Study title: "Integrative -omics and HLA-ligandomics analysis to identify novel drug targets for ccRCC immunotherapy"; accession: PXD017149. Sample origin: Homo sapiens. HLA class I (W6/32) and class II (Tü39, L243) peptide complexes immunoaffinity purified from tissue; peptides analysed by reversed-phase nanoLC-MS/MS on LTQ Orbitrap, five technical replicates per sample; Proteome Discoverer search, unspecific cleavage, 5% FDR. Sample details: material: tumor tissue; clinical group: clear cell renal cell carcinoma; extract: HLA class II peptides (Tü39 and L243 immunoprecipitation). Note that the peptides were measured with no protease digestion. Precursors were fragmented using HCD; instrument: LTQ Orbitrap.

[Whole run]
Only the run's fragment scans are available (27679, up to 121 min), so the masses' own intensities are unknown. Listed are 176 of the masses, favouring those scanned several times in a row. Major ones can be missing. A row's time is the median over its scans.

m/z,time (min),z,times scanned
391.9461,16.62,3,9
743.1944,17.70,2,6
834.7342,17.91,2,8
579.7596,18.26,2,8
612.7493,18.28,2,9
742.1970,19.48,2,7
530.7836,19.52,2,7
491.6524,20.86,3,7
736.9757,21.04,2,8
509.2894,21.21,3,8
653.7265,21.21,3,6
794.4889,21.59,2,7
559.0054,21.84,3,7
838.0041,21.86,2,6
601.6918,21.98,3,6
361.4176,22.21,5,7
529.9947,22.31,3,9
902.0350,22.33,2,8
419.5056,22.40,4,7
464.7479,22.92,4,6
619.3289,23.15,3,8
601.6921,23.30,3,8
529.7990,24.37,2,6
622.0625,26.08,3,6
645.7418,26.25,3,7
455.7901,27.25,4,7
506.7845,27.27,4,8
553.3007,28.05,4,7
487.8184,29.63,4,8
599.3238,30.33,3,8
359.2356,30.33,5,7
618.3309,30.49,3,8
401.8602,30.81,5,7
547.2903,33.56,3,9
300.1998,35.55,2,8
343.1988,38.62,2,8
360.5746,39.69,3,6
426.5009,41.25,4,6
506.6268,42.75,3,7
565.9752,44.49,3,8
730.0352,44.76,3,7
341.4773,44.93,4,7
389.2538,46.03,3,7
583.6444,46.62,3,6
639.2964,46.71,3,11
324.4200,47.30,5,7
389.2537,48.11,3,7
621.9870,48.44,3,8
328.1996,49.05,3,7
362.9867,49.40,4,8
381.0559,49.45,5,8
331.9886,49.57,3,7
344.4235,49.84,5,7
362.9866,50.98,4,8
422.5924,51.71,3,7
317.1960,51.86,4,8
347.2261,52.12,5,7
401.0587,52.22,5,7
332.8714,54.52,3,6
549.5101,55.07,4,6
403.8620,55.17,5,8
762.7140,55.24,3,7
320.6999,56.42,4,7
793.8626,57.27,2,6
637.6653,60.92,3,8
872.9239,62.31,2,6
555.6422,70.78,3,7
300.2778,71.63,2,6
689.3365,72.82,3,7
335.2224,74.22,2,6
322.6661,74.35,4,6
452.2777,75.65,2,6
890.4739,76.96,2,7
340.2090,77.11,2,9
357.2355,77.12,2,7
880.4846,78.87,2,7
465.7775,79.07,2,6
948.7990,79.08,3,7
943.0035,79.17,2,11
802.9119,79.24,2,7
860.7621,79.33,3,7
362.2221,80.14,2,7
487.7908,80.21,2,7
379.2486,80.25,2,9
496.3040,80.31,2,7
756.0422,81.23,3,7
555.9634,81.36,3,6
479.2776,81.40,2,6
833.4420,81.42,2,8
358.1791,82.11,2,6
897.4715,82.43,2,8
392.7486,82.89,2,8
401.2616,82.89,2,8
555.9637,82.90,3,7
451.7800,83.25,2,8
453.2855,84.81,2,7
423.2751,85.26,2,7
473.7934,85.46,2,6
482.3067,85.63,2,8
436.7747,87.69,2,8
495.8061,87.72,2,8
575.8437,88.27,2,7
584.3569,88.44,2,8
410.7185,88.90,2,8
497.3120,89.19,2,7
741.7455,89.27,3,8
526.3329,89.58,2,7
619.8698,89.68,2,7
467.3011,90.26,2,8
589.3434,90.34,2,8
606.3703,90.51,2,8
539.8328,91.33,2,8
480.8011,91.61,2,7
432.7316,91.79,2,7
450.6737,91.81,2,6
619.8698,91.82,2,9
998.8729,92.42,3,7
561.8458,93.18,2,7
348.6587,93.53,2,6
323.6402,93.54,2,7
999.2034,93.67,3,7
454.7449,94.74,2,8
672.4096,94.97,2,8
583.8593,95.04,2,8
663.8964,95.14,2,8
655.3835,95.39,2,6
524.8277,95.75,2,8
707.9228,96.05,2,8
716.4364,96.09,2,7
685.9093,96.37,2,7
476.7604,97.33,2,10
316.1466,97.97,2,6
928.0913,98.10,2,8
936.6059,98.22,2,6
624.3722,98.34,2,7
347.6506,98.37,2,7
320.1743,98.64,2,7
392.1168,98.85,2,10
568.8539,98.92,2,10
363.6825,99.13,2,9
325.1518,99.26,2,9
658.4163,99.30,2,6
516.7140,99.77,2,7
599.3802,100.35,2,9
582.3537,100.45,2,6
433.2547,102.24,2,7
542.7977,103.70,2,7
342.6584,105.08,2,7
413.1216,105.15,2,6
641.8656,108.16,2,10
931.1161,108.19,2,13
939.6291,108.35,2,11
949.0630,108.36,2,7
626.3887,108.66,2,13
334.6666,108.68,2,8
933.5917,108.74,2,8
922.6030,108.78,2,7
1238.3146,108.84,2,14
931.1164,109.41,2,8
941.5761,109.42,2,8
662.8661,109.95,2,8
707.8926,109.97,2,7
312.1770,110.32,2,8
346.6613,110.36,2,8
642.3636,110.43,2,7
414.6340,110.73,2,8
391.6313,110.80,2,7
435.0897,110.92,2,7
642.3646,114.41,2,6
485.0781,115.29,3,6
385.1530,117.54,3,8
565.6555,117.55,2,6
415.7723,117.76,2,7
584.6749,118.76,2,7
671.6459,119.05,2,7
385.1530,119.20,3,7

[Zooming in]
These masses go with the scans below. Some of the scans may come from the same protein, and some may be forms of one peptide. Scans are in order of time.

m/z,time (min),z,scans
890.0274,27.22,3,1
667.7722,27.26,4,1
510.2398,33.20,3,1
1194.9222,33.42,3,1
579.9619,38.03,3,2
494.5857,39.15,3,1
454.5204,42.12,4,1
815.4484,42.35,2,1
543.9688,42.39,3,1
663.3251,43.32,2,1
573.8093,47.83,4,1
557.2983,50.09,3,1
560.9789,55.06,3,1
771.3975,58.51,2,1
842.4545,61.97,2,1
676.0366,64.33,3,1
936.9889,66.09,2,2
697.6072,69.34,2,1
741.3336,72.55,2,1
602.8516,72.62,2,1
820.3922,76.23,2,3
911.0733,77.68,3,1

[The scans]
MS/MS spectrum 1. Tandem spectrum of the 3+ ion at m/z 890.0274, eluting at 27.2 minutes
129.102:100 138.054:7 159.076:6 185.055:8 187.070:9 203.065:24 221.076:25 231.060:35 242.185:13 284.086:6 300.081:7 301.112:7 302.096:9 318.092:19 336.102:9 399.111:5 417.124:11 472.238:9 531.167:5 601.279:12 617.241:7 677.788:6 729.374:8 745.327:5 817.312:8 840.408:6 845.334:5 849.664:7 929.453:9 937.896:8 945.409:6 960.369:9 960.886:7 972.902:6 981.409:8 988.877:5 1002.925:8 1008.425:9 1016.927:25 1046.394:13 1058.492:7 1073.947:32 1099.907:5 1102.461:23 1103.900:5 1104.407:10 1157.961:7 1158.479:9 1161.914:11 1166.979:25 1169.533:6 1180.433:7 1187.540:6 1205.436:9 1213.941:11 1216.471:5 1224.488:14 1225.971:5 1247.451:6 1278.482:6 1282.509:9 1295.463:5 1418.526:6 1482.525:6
Annotated peaks:
159.076 → int(SA)
187.070 → int(EG)
203.065 → y2-H2O
221.076 → y2
231.060 → int(DD)
242.185 → b2
284.086 → int(GED-H2O)
301.112 → int(NGE)
302.096 → int(GED)
318.092 → y3-H2O
336.102 → y3
417.124 → int(GEDD)
472.238 → b4
601.279 → b5
729.374 → b6
840.408 → b7-H2O
929.453 → b8
937.896 → b16++
972.902 → b17-NH3++
981.409 → b17++
1016.927 → b18++
1058.492 → b9
1073.947 → b19++
1102.461 → b20++
1166.979 → b21++
1169.533 → b10-H2O
1180.433 → y11
1187.540 → b10
1205.436 → y22-NH3++
1213.941 → y22++
1224.488 → b22++
1295.463 → y12
Peptide call: IKDDEKEAEEGEDDRDSANGEDDS (99%)
Protein: Heterogeneous nuclear ribonucleoproteins C1/C2 (HNRNPC, P07910)

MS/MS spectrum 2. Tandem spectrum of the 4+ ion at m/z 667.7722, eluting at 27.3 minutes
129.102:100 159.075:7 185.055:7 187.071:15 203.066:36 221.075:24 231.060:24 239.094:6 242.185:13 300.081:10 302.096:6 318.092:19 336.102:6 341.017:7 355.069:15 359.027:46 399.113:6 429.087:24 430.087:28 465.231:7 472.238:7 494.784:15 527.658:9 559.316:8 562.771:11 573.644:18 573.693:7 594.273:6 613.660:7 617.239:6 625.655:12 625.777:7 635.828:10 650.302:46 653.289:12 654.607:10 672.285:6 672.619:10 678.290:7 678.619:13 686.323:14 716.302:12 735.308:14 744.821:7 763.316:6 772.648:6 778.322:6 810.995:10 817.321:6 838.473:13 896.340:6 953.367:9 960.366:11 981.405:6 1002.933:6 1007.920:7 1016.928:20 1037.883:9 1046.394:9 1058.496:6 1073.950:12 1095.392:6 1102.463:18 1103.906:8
The same neutral mass as scan 1, in a different charge state and at about the same time. The peaks in common include scan 1's b4, b9, b17++, b18++, b19++, b20++, y2 and y3.
Annotated peaks:
203.066 → y2-H2O
221.075 → y2
242.185 → b2
302.096 → int(GED)
318.092 → y3-H2O
336.102 → y3
465.231 → b8++
472.238 → b4
594.273 → b10++
654.607 → b17+++
678.290 → b18+++
678.619 → b18+++ isotope
716.302 → b19+++
735.308 → b20+++
744.821 → b13++
778.322 → b21+++
981.405 → b17++
1007.920 → b18-H2O++
1016.928 → b18++
1058.496 → b9
1073.950 → b19++
1102.463 → b20++
Peptide call: IKDDEKEAEEGEDDRDSANGEDDS (99%)
Protein: Heterogeneous nuclear ribonucleoproteins C1/C2 (HNRNPC, P07910)

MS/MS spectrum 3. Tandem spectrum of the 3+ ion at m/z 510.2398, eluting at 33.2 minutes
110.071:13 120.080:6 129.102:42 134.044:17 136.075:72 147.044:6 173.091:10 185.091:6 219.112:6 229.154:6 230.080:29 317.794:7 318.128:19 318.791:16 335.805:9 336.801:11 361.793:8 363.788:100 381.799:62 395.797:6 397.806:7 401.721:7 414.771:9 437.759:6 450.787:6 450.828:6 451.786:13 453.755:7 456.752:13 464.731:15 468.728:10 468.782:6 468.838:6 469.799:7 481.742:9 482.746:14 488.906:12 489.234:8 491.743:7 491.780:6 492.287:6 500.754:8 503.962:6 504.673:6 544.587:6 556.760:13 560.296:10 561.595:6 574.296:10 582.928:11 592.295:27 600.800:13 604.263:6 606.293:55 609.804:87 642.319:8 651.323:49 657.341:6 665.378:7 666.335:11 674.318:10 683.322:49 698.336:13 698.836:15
Annotated peaks:
134.044 → y1
136.075 → imm(Y)
318.128 → y3
488.906 → parent-CH4SO+++
556.760 → b9++
600.800 → y11-H2O++
606.293 → b10++
609.804 → y11++
642.319 → y6-H2O
651.323 → y12-CH4SO++
674.318 → y12-H2O++
683.322 → y12++
698.336 → b12++
698.836 → b12++ isotope
Peptide call: YM(ox)SIRSDRSVPSD (90%)
Protein: EGF-containing fibulin-like extracellular matrix protein 1 (EFEMP1, Q12805)

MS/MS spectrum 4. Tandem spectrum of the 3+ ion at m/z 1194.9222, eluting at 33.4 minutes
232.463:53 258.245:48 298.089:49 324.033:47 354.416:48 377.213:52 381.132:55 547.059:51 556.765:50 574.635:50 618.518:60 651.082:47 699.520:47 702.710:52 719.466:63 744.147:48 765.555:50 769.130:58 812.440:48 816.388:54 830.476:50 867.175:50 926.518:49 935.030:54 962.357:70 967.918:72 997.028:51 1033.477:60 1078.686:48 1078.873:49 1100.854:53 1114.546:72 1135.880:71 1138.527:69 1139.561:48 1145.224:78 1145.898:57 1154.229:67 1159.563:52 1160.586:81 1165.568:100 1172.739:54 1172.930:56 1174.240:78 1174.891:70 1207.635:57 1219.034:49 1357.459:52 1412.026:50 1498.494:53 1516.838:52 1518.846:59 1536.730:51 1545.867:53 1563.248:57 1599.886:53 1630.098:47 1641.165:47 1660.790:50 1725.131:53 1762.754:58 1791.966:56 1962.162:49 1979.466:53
Annotated peaks: nothing assigned
Peptide call: unassigned

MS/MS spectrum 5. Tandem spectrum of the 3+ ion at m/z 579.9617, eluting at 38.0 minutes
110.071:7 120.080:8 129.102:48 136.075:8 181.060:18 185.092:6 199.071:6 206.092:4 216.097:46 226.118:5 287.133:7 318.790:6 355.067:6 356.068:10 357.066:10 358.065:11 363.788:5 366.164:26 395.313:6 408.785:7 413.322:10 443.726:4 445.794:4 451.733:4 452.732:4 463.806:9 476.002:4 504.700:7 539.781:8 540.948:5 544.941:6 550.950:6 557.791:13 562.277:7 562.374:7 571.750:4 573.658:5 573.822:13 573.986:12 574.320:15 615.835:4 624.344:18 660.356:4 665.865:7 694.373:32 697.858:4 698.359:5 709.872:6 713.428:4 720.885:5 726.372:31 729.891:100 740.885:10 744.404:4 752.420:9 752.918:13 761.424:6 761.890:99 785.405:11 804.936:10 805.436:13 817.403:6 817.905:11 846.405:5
Annotated peaks:
136.075 → imm(Y)
199.071 → b2-NH3
216.097 → b2
287.133 → b3
550.950 → y15+++
573.822 → y10++
574.320 → y10++ isotope
615.835 → y11-NH3++
624.344 → y11++
665.865 → y12-CH4SO++
694.373 → y13-CH4SO++
697.858 → y12++
698.359 → y12++ isotope
713.428 → y6
726.372 → y13++
729.891 → y14-CH4SO++
761.890 → y14++
817.403 → y15-NH3++
817.905 → y15-NH3++ isotope
Peptide call: SQAGM(ox)TGYGRPRQIIS (90%)
Protein: Transgelin (TAGLN, Q01995)

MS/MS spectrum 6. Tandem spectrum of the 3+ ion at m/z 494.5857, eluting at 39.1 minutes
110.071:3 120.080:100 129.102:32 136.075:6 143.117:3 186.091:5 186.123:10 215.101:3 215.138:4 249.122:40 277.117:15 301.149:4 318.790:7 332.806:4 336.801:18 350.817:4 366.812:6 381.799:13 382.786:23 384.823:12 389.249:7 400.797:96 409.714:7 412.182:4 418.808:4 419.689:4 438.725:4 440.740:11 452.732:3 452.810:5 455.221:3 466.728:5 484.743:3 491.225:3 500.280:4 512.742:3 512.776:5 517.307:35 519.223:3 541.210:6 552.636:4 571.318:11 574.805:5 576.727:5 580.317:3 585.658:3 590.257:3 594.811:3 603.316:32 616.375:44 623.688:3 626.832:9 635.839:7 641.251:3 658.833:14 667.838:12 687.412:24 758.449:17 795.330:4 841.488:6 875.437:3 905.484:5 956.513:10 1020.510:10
Annotated peaks:
120.080 → imm(F)
186.123 → y3-H2O++
215.138 → y2-H2O
249.122 → a2
277.117 → b2
301.149 → int(GKD)
389.249 → y3
500.280 → y4-NH3
517.307 → y4
571.318 → y11-CH4SO++
574.805 → y10++
603.316 → y11++
616.375 → y5
635.839 → y12-CH4SO++
658.833 → y12-H2O++
667.838 → y12++
687.412 → y6
758.449 → y7
795.330 → b7
841.488 → y8-CH4SO
905.484 → y8
956.513 → y9-CH4SO
1020.510 → y9
Peptide call: FEGKDM(ox)AAVQRTL (99%)
Protein: Transgelin (TAGLN, Q01995)

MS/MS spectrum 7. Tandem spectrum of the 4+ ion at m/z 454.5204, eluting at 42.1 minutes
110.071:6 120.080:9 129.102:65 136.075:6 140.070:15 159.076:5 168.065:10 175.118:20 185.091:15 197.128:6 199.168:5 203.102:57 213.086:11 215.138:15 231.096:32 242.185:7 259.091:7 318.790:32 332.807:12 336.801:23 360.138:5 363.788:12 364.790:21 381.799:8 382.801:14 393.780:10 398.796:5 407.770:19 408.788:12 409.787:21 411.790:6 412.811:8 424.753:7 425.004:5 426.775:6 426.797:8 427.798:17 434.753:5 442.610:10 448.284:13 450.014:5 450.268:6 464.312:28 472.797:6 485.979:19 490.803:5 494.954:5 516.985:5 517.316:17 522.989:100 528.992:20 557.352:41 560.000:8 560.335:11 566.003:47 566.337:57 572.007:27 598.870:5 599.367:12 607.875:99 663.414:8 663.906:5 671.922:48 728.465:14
Annotated peaks:
175.118 → y1
203.102 → a2
213.086 → b2-H2O
231.096 → b2
242.185 → int(LK)
259.091 → int(EE)
360.138 → b3
407.770 → y6++
448.284 → y10+++
450.014 → parent-H2O++++
450.268 → parent-H2O++++ isotope
464.312 → y7++
485.979 → y11+++
528.992 → y12+++
557.352 → y8++
572.007 → y13+++
598.870 → y9-H2O++
599.367 → y9-NH3++
607.875 → y9++
663.414 → y10-NH3++
671.922 → y10++
728.465 → y11++
Peptide call: TEELKTWIKRVQKR (99%)
Protein: Reticulocalbin-1 (RCN1, Q15293)

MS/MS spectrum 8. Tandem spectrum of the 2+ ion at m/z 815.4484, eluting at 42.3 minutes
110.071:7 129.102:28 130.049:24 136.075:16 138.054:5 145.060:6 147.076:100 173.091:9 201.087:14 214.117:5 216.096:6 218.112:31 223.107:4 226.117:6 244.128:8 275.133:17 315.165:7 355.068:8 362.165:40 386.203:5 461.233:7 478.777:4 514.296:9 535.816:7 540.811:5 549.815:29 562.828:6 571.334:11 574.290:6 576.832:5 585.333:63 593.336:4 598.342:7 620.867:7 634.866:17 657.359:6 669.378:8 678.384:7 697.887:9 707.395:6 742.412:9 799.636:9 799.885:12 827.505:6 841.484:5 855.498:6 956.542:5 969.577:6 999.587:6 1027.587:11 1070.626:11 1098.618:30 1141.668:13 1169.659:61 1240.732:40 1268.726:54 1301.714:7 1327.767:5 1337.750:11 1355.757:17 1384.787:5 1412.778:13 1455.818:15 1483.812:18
Annotated peaks:
130.049 → y1-NH3
145.060 → int(SG)
147.076 → y1
173.091 → a2
201.087 → b2
214.117 → int(AAA)
216.096 → int(SGA)
218.112 → y2
226.117 → int(TAA-H2O)
244.128 → int(TAA)
275.133 → y3
315.165 → int(EKG)
362.165 → y4
386.203 → b4
461.233 → y5
478.777 → b9++
514.296 → b10++
540.811 → b11-H2O++
549.815 → b11++
585.333 → b12++
634.866 → b13++
669.378 → b14-H2O++
678.384 → b14++
697.887 → b15-H2O++
742.412 → b7
827.505 → a8
855.498 → b8
956.542 → b9
999.587 → a10
1027.587 → b10
1070.626 → a11
1098.618 → b11
1141.668 → a12
1169.659 → b12
1240.732 → a13
1268.726 → b13
1301.714 → y14
1327.767 → a14
1337.750 → b14-H2O
1355.757 → b14
1384.787 → a15
1412.778 → b15
1455.818 → a16
1483.812 → b16
Peptide call: AEKGVRTLTAAAVSGAQ (99%)
Protein: Perilipin-3 (PLIN3, O60664)

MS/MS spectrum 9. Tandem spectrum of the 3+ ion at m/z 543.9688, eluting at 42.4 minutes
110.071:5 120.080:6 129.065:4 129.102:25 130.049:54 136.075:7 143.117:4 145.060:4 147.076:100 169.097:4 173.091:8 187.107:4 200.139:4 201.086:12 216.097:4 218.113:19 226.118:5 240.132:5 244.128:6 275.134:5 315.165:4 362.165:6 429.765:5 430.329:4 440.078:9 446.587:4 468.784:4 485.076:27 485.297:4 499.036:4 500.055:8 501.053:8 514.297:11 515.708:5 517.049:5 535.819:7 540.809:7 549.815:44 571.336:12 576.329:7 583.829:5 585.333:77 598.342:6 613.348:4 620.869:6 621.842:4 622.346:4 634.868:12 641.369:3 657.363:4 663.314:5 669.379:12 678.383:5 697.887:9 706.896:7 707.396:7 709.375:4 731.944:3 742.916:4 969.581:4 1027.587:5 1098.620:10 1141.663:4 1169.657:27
Same neutral mass as scan 8, in a different charge state and at about the same time. The peaks in common include scan 8's b12, b12++, b13++, b14++, y1, y2, y3 and y4.
Annotated peaks:
129.065 → y1-H2O
130.049 → y1-NH3
145.060 → int(SG)
147.076 → y1
169.097 → int(VS-H2O)
173.091 → a2
187.107 → int(VS)
201.086 → b2
216.097 → int(SGA)
218.113 → y2
226.118 → int(TAA-H2O)
244.128 → int(TAA)
275.134 → y3
315.165 → int(EKG)
362.165 → y4
514.297 → b10++
540.809 → b11-H2O++
549.815 → b11++
576.329 → b12-H2O++
585.333 → b12++
634.868 → b13++
641.369 → b6
669.379 → b14-H2O++
678.383 → b14++
697.887 → b15-H2O++
706.896 → b15++
707.396 → b15++ isotope
1027.587 → b10
1098.620 → b11
1141.663 → a12
1169.657 → b12
Peptide call: AEKGVRTLTAAAVSGAQ (99%)
Protein: Perilipin-3 (PLIN3, O60664)

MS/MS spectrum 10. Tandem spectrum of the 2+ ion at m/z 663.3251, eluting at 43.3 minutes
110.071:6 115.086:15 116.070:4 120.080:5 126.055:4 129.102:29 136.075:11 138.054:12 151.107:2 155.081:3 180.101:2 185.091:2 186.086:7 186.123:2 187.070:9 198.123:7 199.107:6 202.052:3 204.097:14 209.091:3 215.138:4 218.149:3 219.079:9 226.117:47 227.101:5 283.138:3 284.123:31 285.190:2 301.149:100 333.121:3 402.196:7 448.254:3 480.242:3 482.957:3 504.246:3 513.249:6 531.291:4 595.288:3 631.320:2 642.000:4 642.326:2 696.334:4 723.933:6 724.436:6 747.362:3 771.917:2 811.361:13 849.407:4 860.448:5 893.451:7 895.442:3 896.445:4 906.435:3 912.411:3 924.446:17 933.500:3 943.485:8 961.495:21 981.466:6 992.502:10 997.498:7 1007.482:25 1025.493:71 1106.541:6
Annotated peaks:
136.075 → imm(Y)
186.086 → y2-H2O
186.123 → b2
187.070 → y2-NH3
198.123 → int(PQ-CO)
199.107 → int(TP)
204.097 → y2
215.138 → int(IT)
226.117 → int(PQ)
283.138 → y3-H2O
284.123 → y3-NH3
285.190 → b3
301.149 → y3
402.196 → y4
448.254 → b4
504.246 → b9-H2O++
513.249 → b9++
531.291 → b5-CH4SO
595.288 → b5
631.320 → parent-CH4SO++
696.334 → b6
747.362 → b7-CH4SO
811.361 → b7
860.448 → b8-CH4SO
896.445 → a8
906.435 → b8-H2O
924.446 → b8
961.495 → b9-CH4SO
997.498 → a9
1007.482 → b9-H2O
1025.493 → b9
Peptide call: KGVYM(ox)TDITPQG (99%)
Protein: Na(+)/H(+) exchange regulatory cofactor NHE-RF3 (PDZK1, Q5T2W1) (or a close relative)

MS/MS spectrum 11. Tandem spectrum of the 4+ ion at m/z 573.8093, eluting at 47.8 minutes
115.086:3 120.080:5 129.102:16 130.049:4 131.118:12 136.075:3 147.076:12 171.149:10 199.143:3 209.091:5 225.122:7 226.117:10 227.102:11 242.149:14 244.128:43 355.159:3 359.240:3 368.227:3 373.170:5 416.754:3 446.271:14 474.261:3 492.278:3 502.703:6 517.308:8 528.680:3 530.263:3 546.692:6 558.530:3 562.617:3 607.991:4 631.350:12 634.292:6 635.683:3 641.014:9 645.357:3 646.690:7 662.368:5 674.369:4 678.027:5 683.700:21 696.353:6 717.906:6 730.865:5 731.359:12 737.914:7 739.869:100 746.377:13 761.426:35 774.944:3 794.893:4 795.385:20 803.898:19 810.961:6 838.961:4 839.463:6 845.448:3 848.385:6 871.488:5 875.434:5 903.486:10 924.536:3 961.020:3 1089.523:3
Annotated peaks:
130.049 → y1-NH3
147.076 → y1
226.117 → b2-H2O
227.102 → b2-NH3
244.128 → b2
355.159 → b3-H2O
373.170 → b3
607.991 → b15+++
641.014 → b16+++
683.700 → b17+++
839.463 → y14++
961.020 → b16++
Peptide call: DKEEILM(ox)LHNKLRGQVQPQ (90%)
Protein: Cysteine-rich secretory protein LCCL domain-containing 2 (CRISPLD2, Q9H0B8)
Likely co-fragmented peptide: LQSFRQDVDNASLAR (3+), giving b2 242.149, y3 359.240, y4 446.271, y5 517.308, y6 631.350, y7 746.377, y8 845.448, b7 875.434, b9 1089.523

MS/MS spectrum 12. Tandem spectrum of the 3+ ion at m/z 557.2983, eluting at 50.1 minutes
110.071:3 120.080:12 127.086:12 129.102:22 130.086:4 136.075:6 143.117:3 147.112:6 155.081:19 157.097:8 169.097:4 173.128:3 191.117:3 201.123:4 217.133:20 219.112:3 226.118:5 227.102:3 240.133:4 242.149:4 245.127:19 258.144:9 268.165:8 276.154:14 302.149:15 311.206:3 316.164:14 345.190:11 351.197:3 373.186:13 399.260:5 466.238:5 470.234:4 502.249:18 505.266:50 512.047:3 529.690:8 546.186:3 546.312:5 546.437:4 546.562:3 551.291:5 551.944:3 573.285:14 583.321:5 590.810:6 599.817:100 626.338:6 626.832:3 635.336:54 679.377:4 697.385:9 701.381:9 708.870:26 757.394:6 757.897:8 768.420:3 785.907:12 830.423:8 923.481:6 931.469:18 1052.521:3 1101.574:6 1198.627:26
Annotated peaks:
120.080 → imm(F)
127.086 → int(GP-CO)
129.102 → a2
130.086 → y1-NH3
147.112 → y1
155.081 → int(GP)
157.097 → b2
169.097 → int(AP)
191.117 → int(FA-CO)
217.133 → int(PF-CO)
219.112 → int(FA)
226.118 → int(APG)
227.102 → int(PE)
245.127 → int(PF)
258.144 → y2-H2O
268.165 → int(PGI)
276.154 → y2
302.149 → int(GPF)
316.164 → int(PFA)
351.197 → y6++
373.186 → int(GPFA)
466.238 → y8++
470.234 → int(PFAPG)
502.249 → y4
505.266 → y14+++
551.291 → y10++
573.285 → y5
583.321 → int(PFAPGI)
590.810 → y11-H2O++
599.817 → y11++
635.336 → y12++
701.381 → y6
708.870 → y13++
757.394 → y14++
757.897 → y14++ isotope
785.907 → y15++
830.423 → y7
931.469 → y8
1101.574 → y10
1198.627 → y11
Peptide call: VGPFAPGITEKAPEEK (99%)
Protein: Perilipin-3 (PLIN3, O60664)

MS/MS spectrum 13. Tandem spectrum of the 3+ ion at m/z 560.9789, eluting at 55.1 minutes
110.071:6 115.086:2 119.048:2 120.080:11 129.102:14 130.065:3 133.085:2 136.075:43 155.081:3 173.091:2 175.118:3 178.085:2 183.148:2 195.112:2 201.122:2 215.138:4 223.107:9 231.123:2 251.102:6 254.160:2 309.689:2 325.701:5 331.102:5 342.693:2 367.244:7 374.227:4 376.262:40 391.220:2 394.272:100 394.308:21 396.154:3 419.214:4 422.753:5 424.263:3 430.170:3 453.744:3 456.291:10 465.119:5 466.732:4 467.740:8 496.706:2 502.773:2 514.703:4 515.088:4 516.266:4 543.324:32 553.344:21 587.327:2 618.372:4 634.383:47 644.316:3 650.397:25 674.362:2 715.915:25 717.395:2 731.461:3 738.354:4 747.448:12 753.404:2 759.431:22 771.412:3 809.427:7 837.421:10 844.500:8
Annotated peaks:
136.075 → imm(Y)
175.118 → y1
195.112 → int(PP)
223.107 → a2
251.102 → b2
325.701 → y6++
374.227 → y7++
396.154 → b3-H2O
419.214 → b7++
422.753 → y8++
424.263 → int(PARV)
456.291 → y4
467.740 → b8++
516.266 → b9++
553.344 → y5
618.372 → int(PARVPP)
634.383 → y12++
650.397 → y6
715.915 → y13++
738.354 → b6
747.448 → y7
759.431 → y14++
809.427 → a7
837.421 → b7
844.500 → y8
Peptide call: YSYPARVPPPPPIAR (99%)
Protein: Heterogeneous nuclear ribonucleoproteins C1/C2 (HNRNPC, P07910)

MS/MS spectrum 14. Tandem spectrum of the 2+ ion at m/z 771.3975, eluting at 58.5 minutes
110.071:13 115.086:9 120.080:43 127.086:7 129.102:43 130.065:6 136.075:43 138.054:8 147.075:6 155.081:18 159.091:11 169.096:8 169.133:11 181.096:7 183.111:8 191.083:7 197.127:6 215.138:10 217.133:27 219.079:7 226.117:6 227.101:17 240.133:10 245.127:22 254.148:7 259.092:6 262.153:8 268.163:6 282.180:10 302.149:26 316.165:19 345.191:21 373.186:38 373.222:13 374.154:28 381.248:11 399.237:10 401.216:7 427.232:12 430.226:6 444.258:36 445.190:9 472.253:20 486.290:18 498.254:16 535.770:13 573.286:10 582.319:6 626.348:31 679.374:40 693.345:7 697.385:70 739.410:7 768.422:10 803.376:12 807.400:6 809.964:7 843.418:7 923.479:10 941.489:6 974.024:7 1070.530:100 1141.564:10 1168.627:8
Compared with scan 12, this peptide measures about 128.09 Da lighter. Moved by the same mass: that scan's y4 to 374.154 (y3 here), y5 to 445.190 (y4 here), y6 to 573.286 (y5 here), y8 to 803.376 (y7 here), y11 to 1070.530 (y10 here).
Annotated peaks:
120.080 → imm(F)
129.102 → a2
226.117 → int(APG)
254.148 → b3
259.092 → y2-H2O
268.163 → int(PGI)
302.149 → int(GPF)
316.165 → int(PFA)
373.186 → int(GPFA)
373.222 → a4
374.154 → y3
401.216 → b4
430.226 → int(TEKA)
444.258 → a5
445.190 → y4
472.253 → b5
498.254 → int(PGITE)
535.770 → y10++
573.286 → y5
626.348 → int(PGITEK)
693.345 → y13++
739.410 → b8
803.376 → y7
1070.530 → y10
1141.564 → y11
1168.627 → b12
Peptide call: VGPFAPGITEKAPEE (99%)
Protein: Perilipin-3 (PLIN3, O60664)

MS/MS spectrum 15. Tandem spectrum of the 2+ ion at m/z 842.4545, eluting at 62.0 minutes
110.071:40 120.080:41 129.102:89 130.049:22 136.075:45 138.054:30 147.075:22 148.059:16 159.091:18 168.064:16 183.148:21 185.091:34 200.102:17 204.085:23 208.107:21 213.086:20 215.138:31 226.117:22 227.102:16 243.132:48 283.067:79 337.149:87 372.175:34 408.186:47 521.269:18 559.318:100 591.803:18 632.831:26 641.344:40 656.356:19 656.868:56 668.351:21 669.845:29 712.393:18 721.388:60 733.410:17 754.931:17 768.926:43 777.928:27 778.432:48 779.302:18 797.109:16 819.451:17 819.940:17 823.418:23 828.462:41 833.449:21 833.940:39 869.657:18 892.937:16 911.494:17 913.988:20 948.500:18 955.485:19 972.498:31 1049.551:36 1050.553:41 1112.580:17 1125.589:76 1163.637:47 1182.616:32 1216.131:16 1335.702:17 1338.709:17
Annotated peaks:
130.049 → y1-H2O
148.059 → y1
215.138 → a2
243.132 → b2
372.175 → b3
559.318 → y5
632.831 → b11-NH3++
641.344 → b11++
656.868 → y12++
668.351 → b12-NH3++
712.393 → b6
721.388 → y13++
733.410 → b13++
768.926 → b14++
823.418 → b7-NH3
833.449 → parent-H2O++
833.940 → parent-NH3++
911.494 → b8
955.485 → y9-NH3
972.498 → y9
1125.589 → b10
1182.616 → y11-NH3
1335.702 → b12-NH3
Peptide call: LEELARQAVDRALAE (99%)
Protein: Glutathione synthetase (GSS, P48637)

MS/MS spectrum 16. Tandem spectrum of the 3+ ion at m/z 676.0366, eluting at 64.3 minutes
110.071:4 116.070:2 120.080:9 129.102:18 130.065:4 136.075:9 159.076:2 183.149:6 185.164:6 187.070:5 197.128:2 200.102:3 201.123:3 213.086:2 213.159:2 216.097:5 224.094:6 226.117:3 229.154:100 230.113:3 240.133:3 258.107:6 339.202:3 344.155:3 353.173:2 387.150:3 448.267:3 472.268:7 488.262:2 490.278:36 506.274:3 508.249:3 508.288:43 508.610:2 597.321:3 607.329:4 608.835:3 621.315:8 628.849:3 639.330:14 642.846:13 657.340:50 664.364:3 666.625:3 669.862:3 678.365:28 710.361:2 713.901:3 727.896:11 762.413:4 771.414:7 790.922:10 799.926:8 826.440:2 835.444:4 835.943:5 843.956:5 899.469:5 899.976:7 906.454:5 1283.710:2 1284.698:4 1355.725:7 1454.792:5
Annotated peaks:
159.076 → a2
187.070 → b2
200.102 → int(AQ)
216.097 → int(SGA)
226.117 → int(QP)
229.154 → y2
230.113 → a3
258.107 → b3
339.202 → y3-H2O
344.155 → int(SGAQ)
387.150 → b4
607.329 → b12++
642.846 → b13++
678.365 → b14++
727.896 → b15++
762.413 → b16-H2O++
771.414 → b16++
790.922 → b17-H2O++
799.926 → b17++
826.440 → b18-H2O++
835.444 → b18++
835.943 → b18++ isotope
899.469 → b19++
899.976 → b19++ isotope
1355.725 → b14
1454.792 → b15
Peptide call: DAAEKGVRTLTAAAVSGAQPI (99%)
Protein: Perilipin-3 (PLIN3, O60664)

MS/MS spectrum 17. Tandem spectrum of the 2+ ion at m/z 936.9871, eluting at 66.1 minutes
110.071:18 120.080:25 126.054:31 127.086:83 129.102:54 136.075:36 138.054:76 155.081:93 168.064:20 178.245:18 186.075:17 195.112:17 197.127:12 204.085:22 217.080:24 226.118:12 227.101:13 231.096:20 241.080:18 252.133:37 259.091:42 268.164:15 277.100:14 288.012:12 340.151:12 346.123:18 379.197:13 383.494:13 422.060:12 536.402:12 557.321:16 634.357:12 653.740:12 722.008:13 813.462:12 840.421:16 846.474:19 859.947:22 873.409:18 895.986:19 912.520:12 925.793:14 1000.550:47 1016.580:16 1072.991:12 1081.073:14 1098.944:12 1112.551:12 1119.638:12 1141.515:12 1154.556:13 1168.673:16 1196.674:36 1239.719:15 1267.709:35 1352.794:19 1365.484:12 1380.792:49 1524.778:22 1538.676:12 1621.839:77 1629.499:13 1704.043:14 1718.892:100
Annotated peaks:
127.086 → a2
155.081 → b2
195.112 → int(PP)
197.127 → int(PV)
217.080 → int(SE)
227.101 → int(EP)
252.133 → b3
259.091 → y2-H2O
268.164 → int(PVA)
277.100 → y2
346.123 → int(SEE)
634.357 → b13++
859.947 → y16++
873.409 → y8
1000.550 → b10
1168.673 → a12
1196.674 → b12
1239.719 → a13
1267.709 → b13
1352.794 → a14
1380.792 → b14
1524.778 → y14
1621.839 → y15
1718.892 → y16
Peptide call: GPPPPLRVGEPVALSEEE (90%)
Protein: Splicing factor 3B subunit 2 (SF3B2, Q13435)

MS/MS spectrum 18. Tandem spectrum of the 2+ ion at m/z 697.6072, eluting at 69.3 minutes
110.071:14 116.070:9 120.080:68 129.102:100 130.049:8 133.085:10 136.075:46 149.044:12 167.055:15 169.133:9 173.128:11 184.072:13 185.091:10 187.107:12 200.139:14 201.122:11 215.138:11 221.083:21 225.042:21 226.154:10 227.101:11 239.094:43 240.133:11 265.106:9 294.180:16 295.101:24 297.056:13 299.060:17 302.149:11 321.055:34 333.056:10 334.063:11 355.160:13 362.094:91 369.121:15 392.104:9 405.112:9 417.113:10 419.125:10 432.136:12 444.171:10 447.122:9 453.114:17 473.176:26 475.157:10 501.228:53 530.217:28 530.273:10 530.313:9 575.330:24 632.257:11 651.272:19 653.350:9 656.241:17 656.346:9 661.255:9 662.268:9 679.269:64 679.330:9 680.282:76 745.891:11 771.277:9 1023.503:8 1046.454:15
Annotated peaks: nothing assigned
Peptide call: no confident match

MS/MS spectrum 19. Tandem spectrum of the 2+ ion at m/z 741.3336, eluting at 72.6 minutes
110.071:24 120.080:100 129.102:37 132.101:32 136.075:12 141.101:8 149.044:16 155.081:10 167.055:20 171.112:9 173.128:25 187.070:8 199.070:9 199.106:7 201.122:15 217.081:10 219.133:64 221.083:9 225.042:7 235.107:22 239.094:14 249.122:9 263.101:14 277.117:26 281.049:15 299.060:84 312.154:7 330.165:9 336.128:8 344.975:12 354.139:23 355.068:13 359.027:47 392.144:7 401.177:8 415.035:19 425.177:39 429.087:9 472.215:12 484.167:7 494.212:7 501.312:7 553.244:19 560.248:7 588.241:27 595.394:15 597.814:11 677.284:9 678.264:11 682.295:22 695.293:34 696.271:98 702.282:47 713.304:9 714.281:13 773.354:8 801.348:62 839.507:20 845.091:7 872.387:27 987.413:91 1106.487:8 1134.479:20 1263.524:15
Annotated peaks:
110.071 → imm(H)
120.080 → imm(F)
132.101 → y1
136.075 → imm(Y)
171.112 → int(VA)
187.070 → int(AD)
199.070 → b2-H2O
201.122 → y2-H2O
217.081 → b2
219.133 → y2
235.107 → int(AY)
249.122 → int(FE-CO)
263.101 → int(DF)
277.117 → int(FE)
330.165 → y3-H2O
336.128 → b3-H2O
354.139 → b3
392.144 → int(DFE)
401.177 → b7++
425.177 → b4
494.212 → b9++
560.248 → a5
588.241 → b5
702.282 → b6
773.354 → a7
801.348 → b7
872.387 → b8
987.413 → b9
1106.487 → a10
1134.479 → b10
1263.524 → b11
Peptide call: DTHAYNVADFESL (99%)
Protein: Collagen alpha-1(XII) chain (COL12A1, Q99715)

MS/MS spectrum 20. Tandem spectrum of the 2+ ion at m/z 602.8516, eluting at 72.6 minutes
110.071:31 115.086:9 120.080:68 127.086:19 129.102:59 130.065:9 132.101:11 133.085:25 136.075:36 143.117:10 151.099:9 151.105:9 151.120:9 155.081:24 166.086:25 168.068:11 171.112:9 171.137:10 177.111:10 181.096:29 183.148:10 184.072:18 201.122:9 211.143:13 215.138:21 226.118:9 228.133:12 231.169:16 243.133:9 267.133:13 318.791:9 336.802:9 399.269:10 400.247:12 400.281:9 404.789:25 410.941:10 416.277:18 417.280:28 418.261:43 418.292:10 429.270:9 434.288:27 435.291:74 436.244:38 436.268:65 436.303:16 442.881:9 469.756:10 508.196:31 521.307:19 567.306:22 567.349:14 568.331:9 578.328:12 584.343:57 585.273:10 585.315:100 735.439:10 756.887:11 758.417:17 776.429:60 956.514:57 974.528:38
Annotated peaks:
132.101 → y1
231.169 → y2
429.270 → y4
521.307 → b6
578.328 → b7
758.417 → b9-H2O
776.429 → b9
956.514 → b11-H2O
974.528 → b11
Peptide call: APVGPVGPTPTVL (90%)
Protein: Splicing factor 3B subunit 2 (SF3B2, Q13435)

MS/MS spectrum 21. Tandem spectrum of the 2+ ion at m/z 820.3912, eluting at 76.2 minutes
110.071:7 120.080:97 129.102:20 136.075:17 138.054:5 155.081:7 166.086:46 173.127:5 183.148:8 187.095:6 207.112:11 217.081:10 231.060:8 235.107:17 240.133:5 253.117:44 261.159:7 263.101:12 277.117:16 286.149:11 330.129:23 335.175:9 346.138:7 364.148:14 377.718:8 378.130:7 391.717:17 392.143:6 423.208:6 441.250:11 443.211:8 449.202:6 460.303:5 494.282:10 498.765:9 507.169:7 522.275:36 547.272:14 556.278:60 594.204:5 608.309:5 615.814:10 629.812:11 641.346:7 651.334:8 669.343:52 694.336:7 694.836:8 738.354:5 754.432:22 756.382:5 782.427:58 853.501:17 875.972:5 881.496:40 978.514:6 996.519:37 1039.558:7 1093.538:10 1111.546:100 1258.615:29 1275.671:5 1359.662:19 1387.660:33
Annotated peaks:
110.071 → imm(H)
120.080 → imm(F)
166.086 → y1
217.081 → int(ES)
231.060 → int(DD)
235.107 → y2-H2O
253.117 → y2
261.159 → int(FI)
263.101 → int(DF)
277.117 → int(FE)
286.149 → b2
330.129 → int(VDD)
364.148 → y3-H2O
378.130 → int(DDF)
391.717 → b6++
392.143 → int(DFE)
423.208 → b3
441.250 → b7++
443.211 → int(IVDD)
494.282 → a4
498.765 → b8++
507.169 → int(DDFE)
522.275 → b4
547.272 → b9-H2O++
556.278 → b9++
629.812 → b10++
641.346 → a5
651.334 → b5-H2O
669.343 → b5
694.336 → b11++
694.836 → b11++ isotope
754.432 → a6
782.427 → b6
853.501 → a7
881.496 → b7
978.514 → b8-H2O
996.519 → b8
1093.538 → b9-H2O
1111.546 → b9
1258.615 → b10
1359.662 → a11
1387.660 → b11
Peptide call: ERHVFIVDDFESF (99%)
Protein: Collagen alpha-1(XII) chain (COL12A1, Q99715)

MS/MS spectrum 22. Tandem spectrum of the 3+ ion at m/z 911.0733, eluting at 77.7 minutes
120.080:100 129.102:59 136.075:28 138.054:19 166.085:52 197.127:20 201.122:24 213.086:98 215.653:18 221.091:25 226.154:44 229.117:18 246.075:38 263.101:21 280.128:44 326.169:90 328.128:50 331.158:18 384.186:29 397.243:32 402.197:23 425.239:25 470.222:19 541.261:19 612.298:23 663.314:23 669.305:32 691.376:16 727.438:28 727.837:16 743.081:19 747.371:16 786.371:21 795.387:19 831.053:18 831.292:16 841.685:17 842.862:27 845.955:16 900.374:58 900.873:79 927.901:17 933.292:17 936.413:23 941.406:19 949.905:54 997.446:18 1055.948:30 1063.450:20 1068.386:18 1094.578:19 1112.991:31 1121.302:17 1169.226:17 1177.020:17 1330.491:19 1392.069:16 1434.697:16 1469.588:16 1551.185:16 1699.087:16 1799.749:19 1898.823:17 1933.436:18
Annotated peaks:
120.080 → imm(F)
166.085 → y1
263.101 → y2-NH3
280.128 → y2
326.169 → int(PDL)
331.158 → b3
384.186 → b4-H2O
402.197 → b4
425.239 → int(VPDL)
470.222 → int(KPED)
663.314 → b12++
727.837 → b13++
842.862 → b15++
900.374 → b16++
900.873 → b16++ isotope
941.406 → b17-NH3++
949.905 → b17++
1055.948 → b19++
1799.749 → b16
1898.823 → b17
Peptide call: DSKAPKPEDIDEEDDDVPDLVENF (90%)
Protein: Transcription factor BTF3 homolog 4 (BTF3L4, Q96K17)

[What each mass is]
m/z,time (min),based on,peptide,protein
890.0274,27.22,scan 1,IKDDEKEAEEGEDDRDSANGEDDS,HNRNPC
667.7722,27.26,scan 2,IKDDEKEAEEGEDDRDSANGEDDS,HNRNPC
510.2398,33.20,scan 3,YM(ox)SIRSDRSVPSD,EFEMP1
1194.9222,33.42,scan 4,not assigned,-
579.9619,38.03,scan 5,SQAGM(ox)TGYGRPRQIIS,TAGLN
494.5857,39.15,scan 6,FEGKDM(ox)AAVQRTL,TAGLN
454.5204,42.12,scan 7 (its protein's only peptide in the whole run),TEELKTWIKRVQKR,RCN1 (rests on one peptide)
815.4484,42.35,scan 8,AEKGVRTLTAAAVSGAQ,PLIN3
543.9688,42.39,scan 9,AEKGVRTLTAAAVSGAQ,PLIN3
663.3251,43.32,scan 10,KGVYM(ox)TDITPQG,PDZK1 (or a close relative)
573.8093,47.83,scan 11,DKEEILM(ox)LHNKLRGQVQPQ,CRISPLD2
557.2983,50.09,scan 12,VGPFAPGITEKAPEEK,PLIN3
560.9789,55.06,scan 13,YSYPARVPPPPPIAR,HNRNPC
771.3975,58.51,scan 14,VGPFAPGITEKAPEE,PLIN3
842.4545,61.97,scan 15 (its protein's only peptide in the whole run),LEELARQAVDRALAE,GSS (rests on one peptide)
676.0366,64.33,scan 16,DAAEKGVRTLTAAAVSGAQPI,PLIN3
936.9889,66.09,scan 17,GPPPPLRVGEPVALSEEE,SF3B2
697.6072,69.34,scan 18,not assigned,-
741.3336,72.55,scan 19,DTHAYNVADFESL,COL12A1
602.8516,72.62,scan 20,APVGPVGPTPTVL,SF3B2
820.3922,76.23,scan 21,ERHVFIVDDFESF,COL12A1
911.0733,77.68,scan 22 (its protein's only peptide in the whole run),DSKAPKPEDIDEEDDDVPDLVENF,BTF3L4 (rests on one peptide)

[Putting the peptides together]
- Scans 1, 2 and 13: 2 peptides of Heterogeneous nuclear ribonucleoproteins C1/C2 (HNRNPC, P07910). These scans cover residues 137-151 and 283-306 of its 306 residues.
- Scans 5 and 6: 2 peptides of Transgelin (TAGLN, Q01995). These scans cover residues 118-130 and 186-201 of its 201 residues.
- Scans 8, 9, 12, 14 and 16: 4 peptides of Perilipin-3 (PLIN3, O60664). These scans cover residues 61-81 and 418-433 of its 434 residues.
- Scans 17 and 20: 2 peptides of Splicing factor 3B subunit 2 (SF3B2, Q13435). These scans cover residues 128-145 and 225-237 of its 895 residues.
- Scans 19 and 21: 2 peptides of Collagen alpha-1(XII) chain (COL12A1, Q99715). These scans cover residues 1352-1364 and 2477-2489 of its 3063 residues.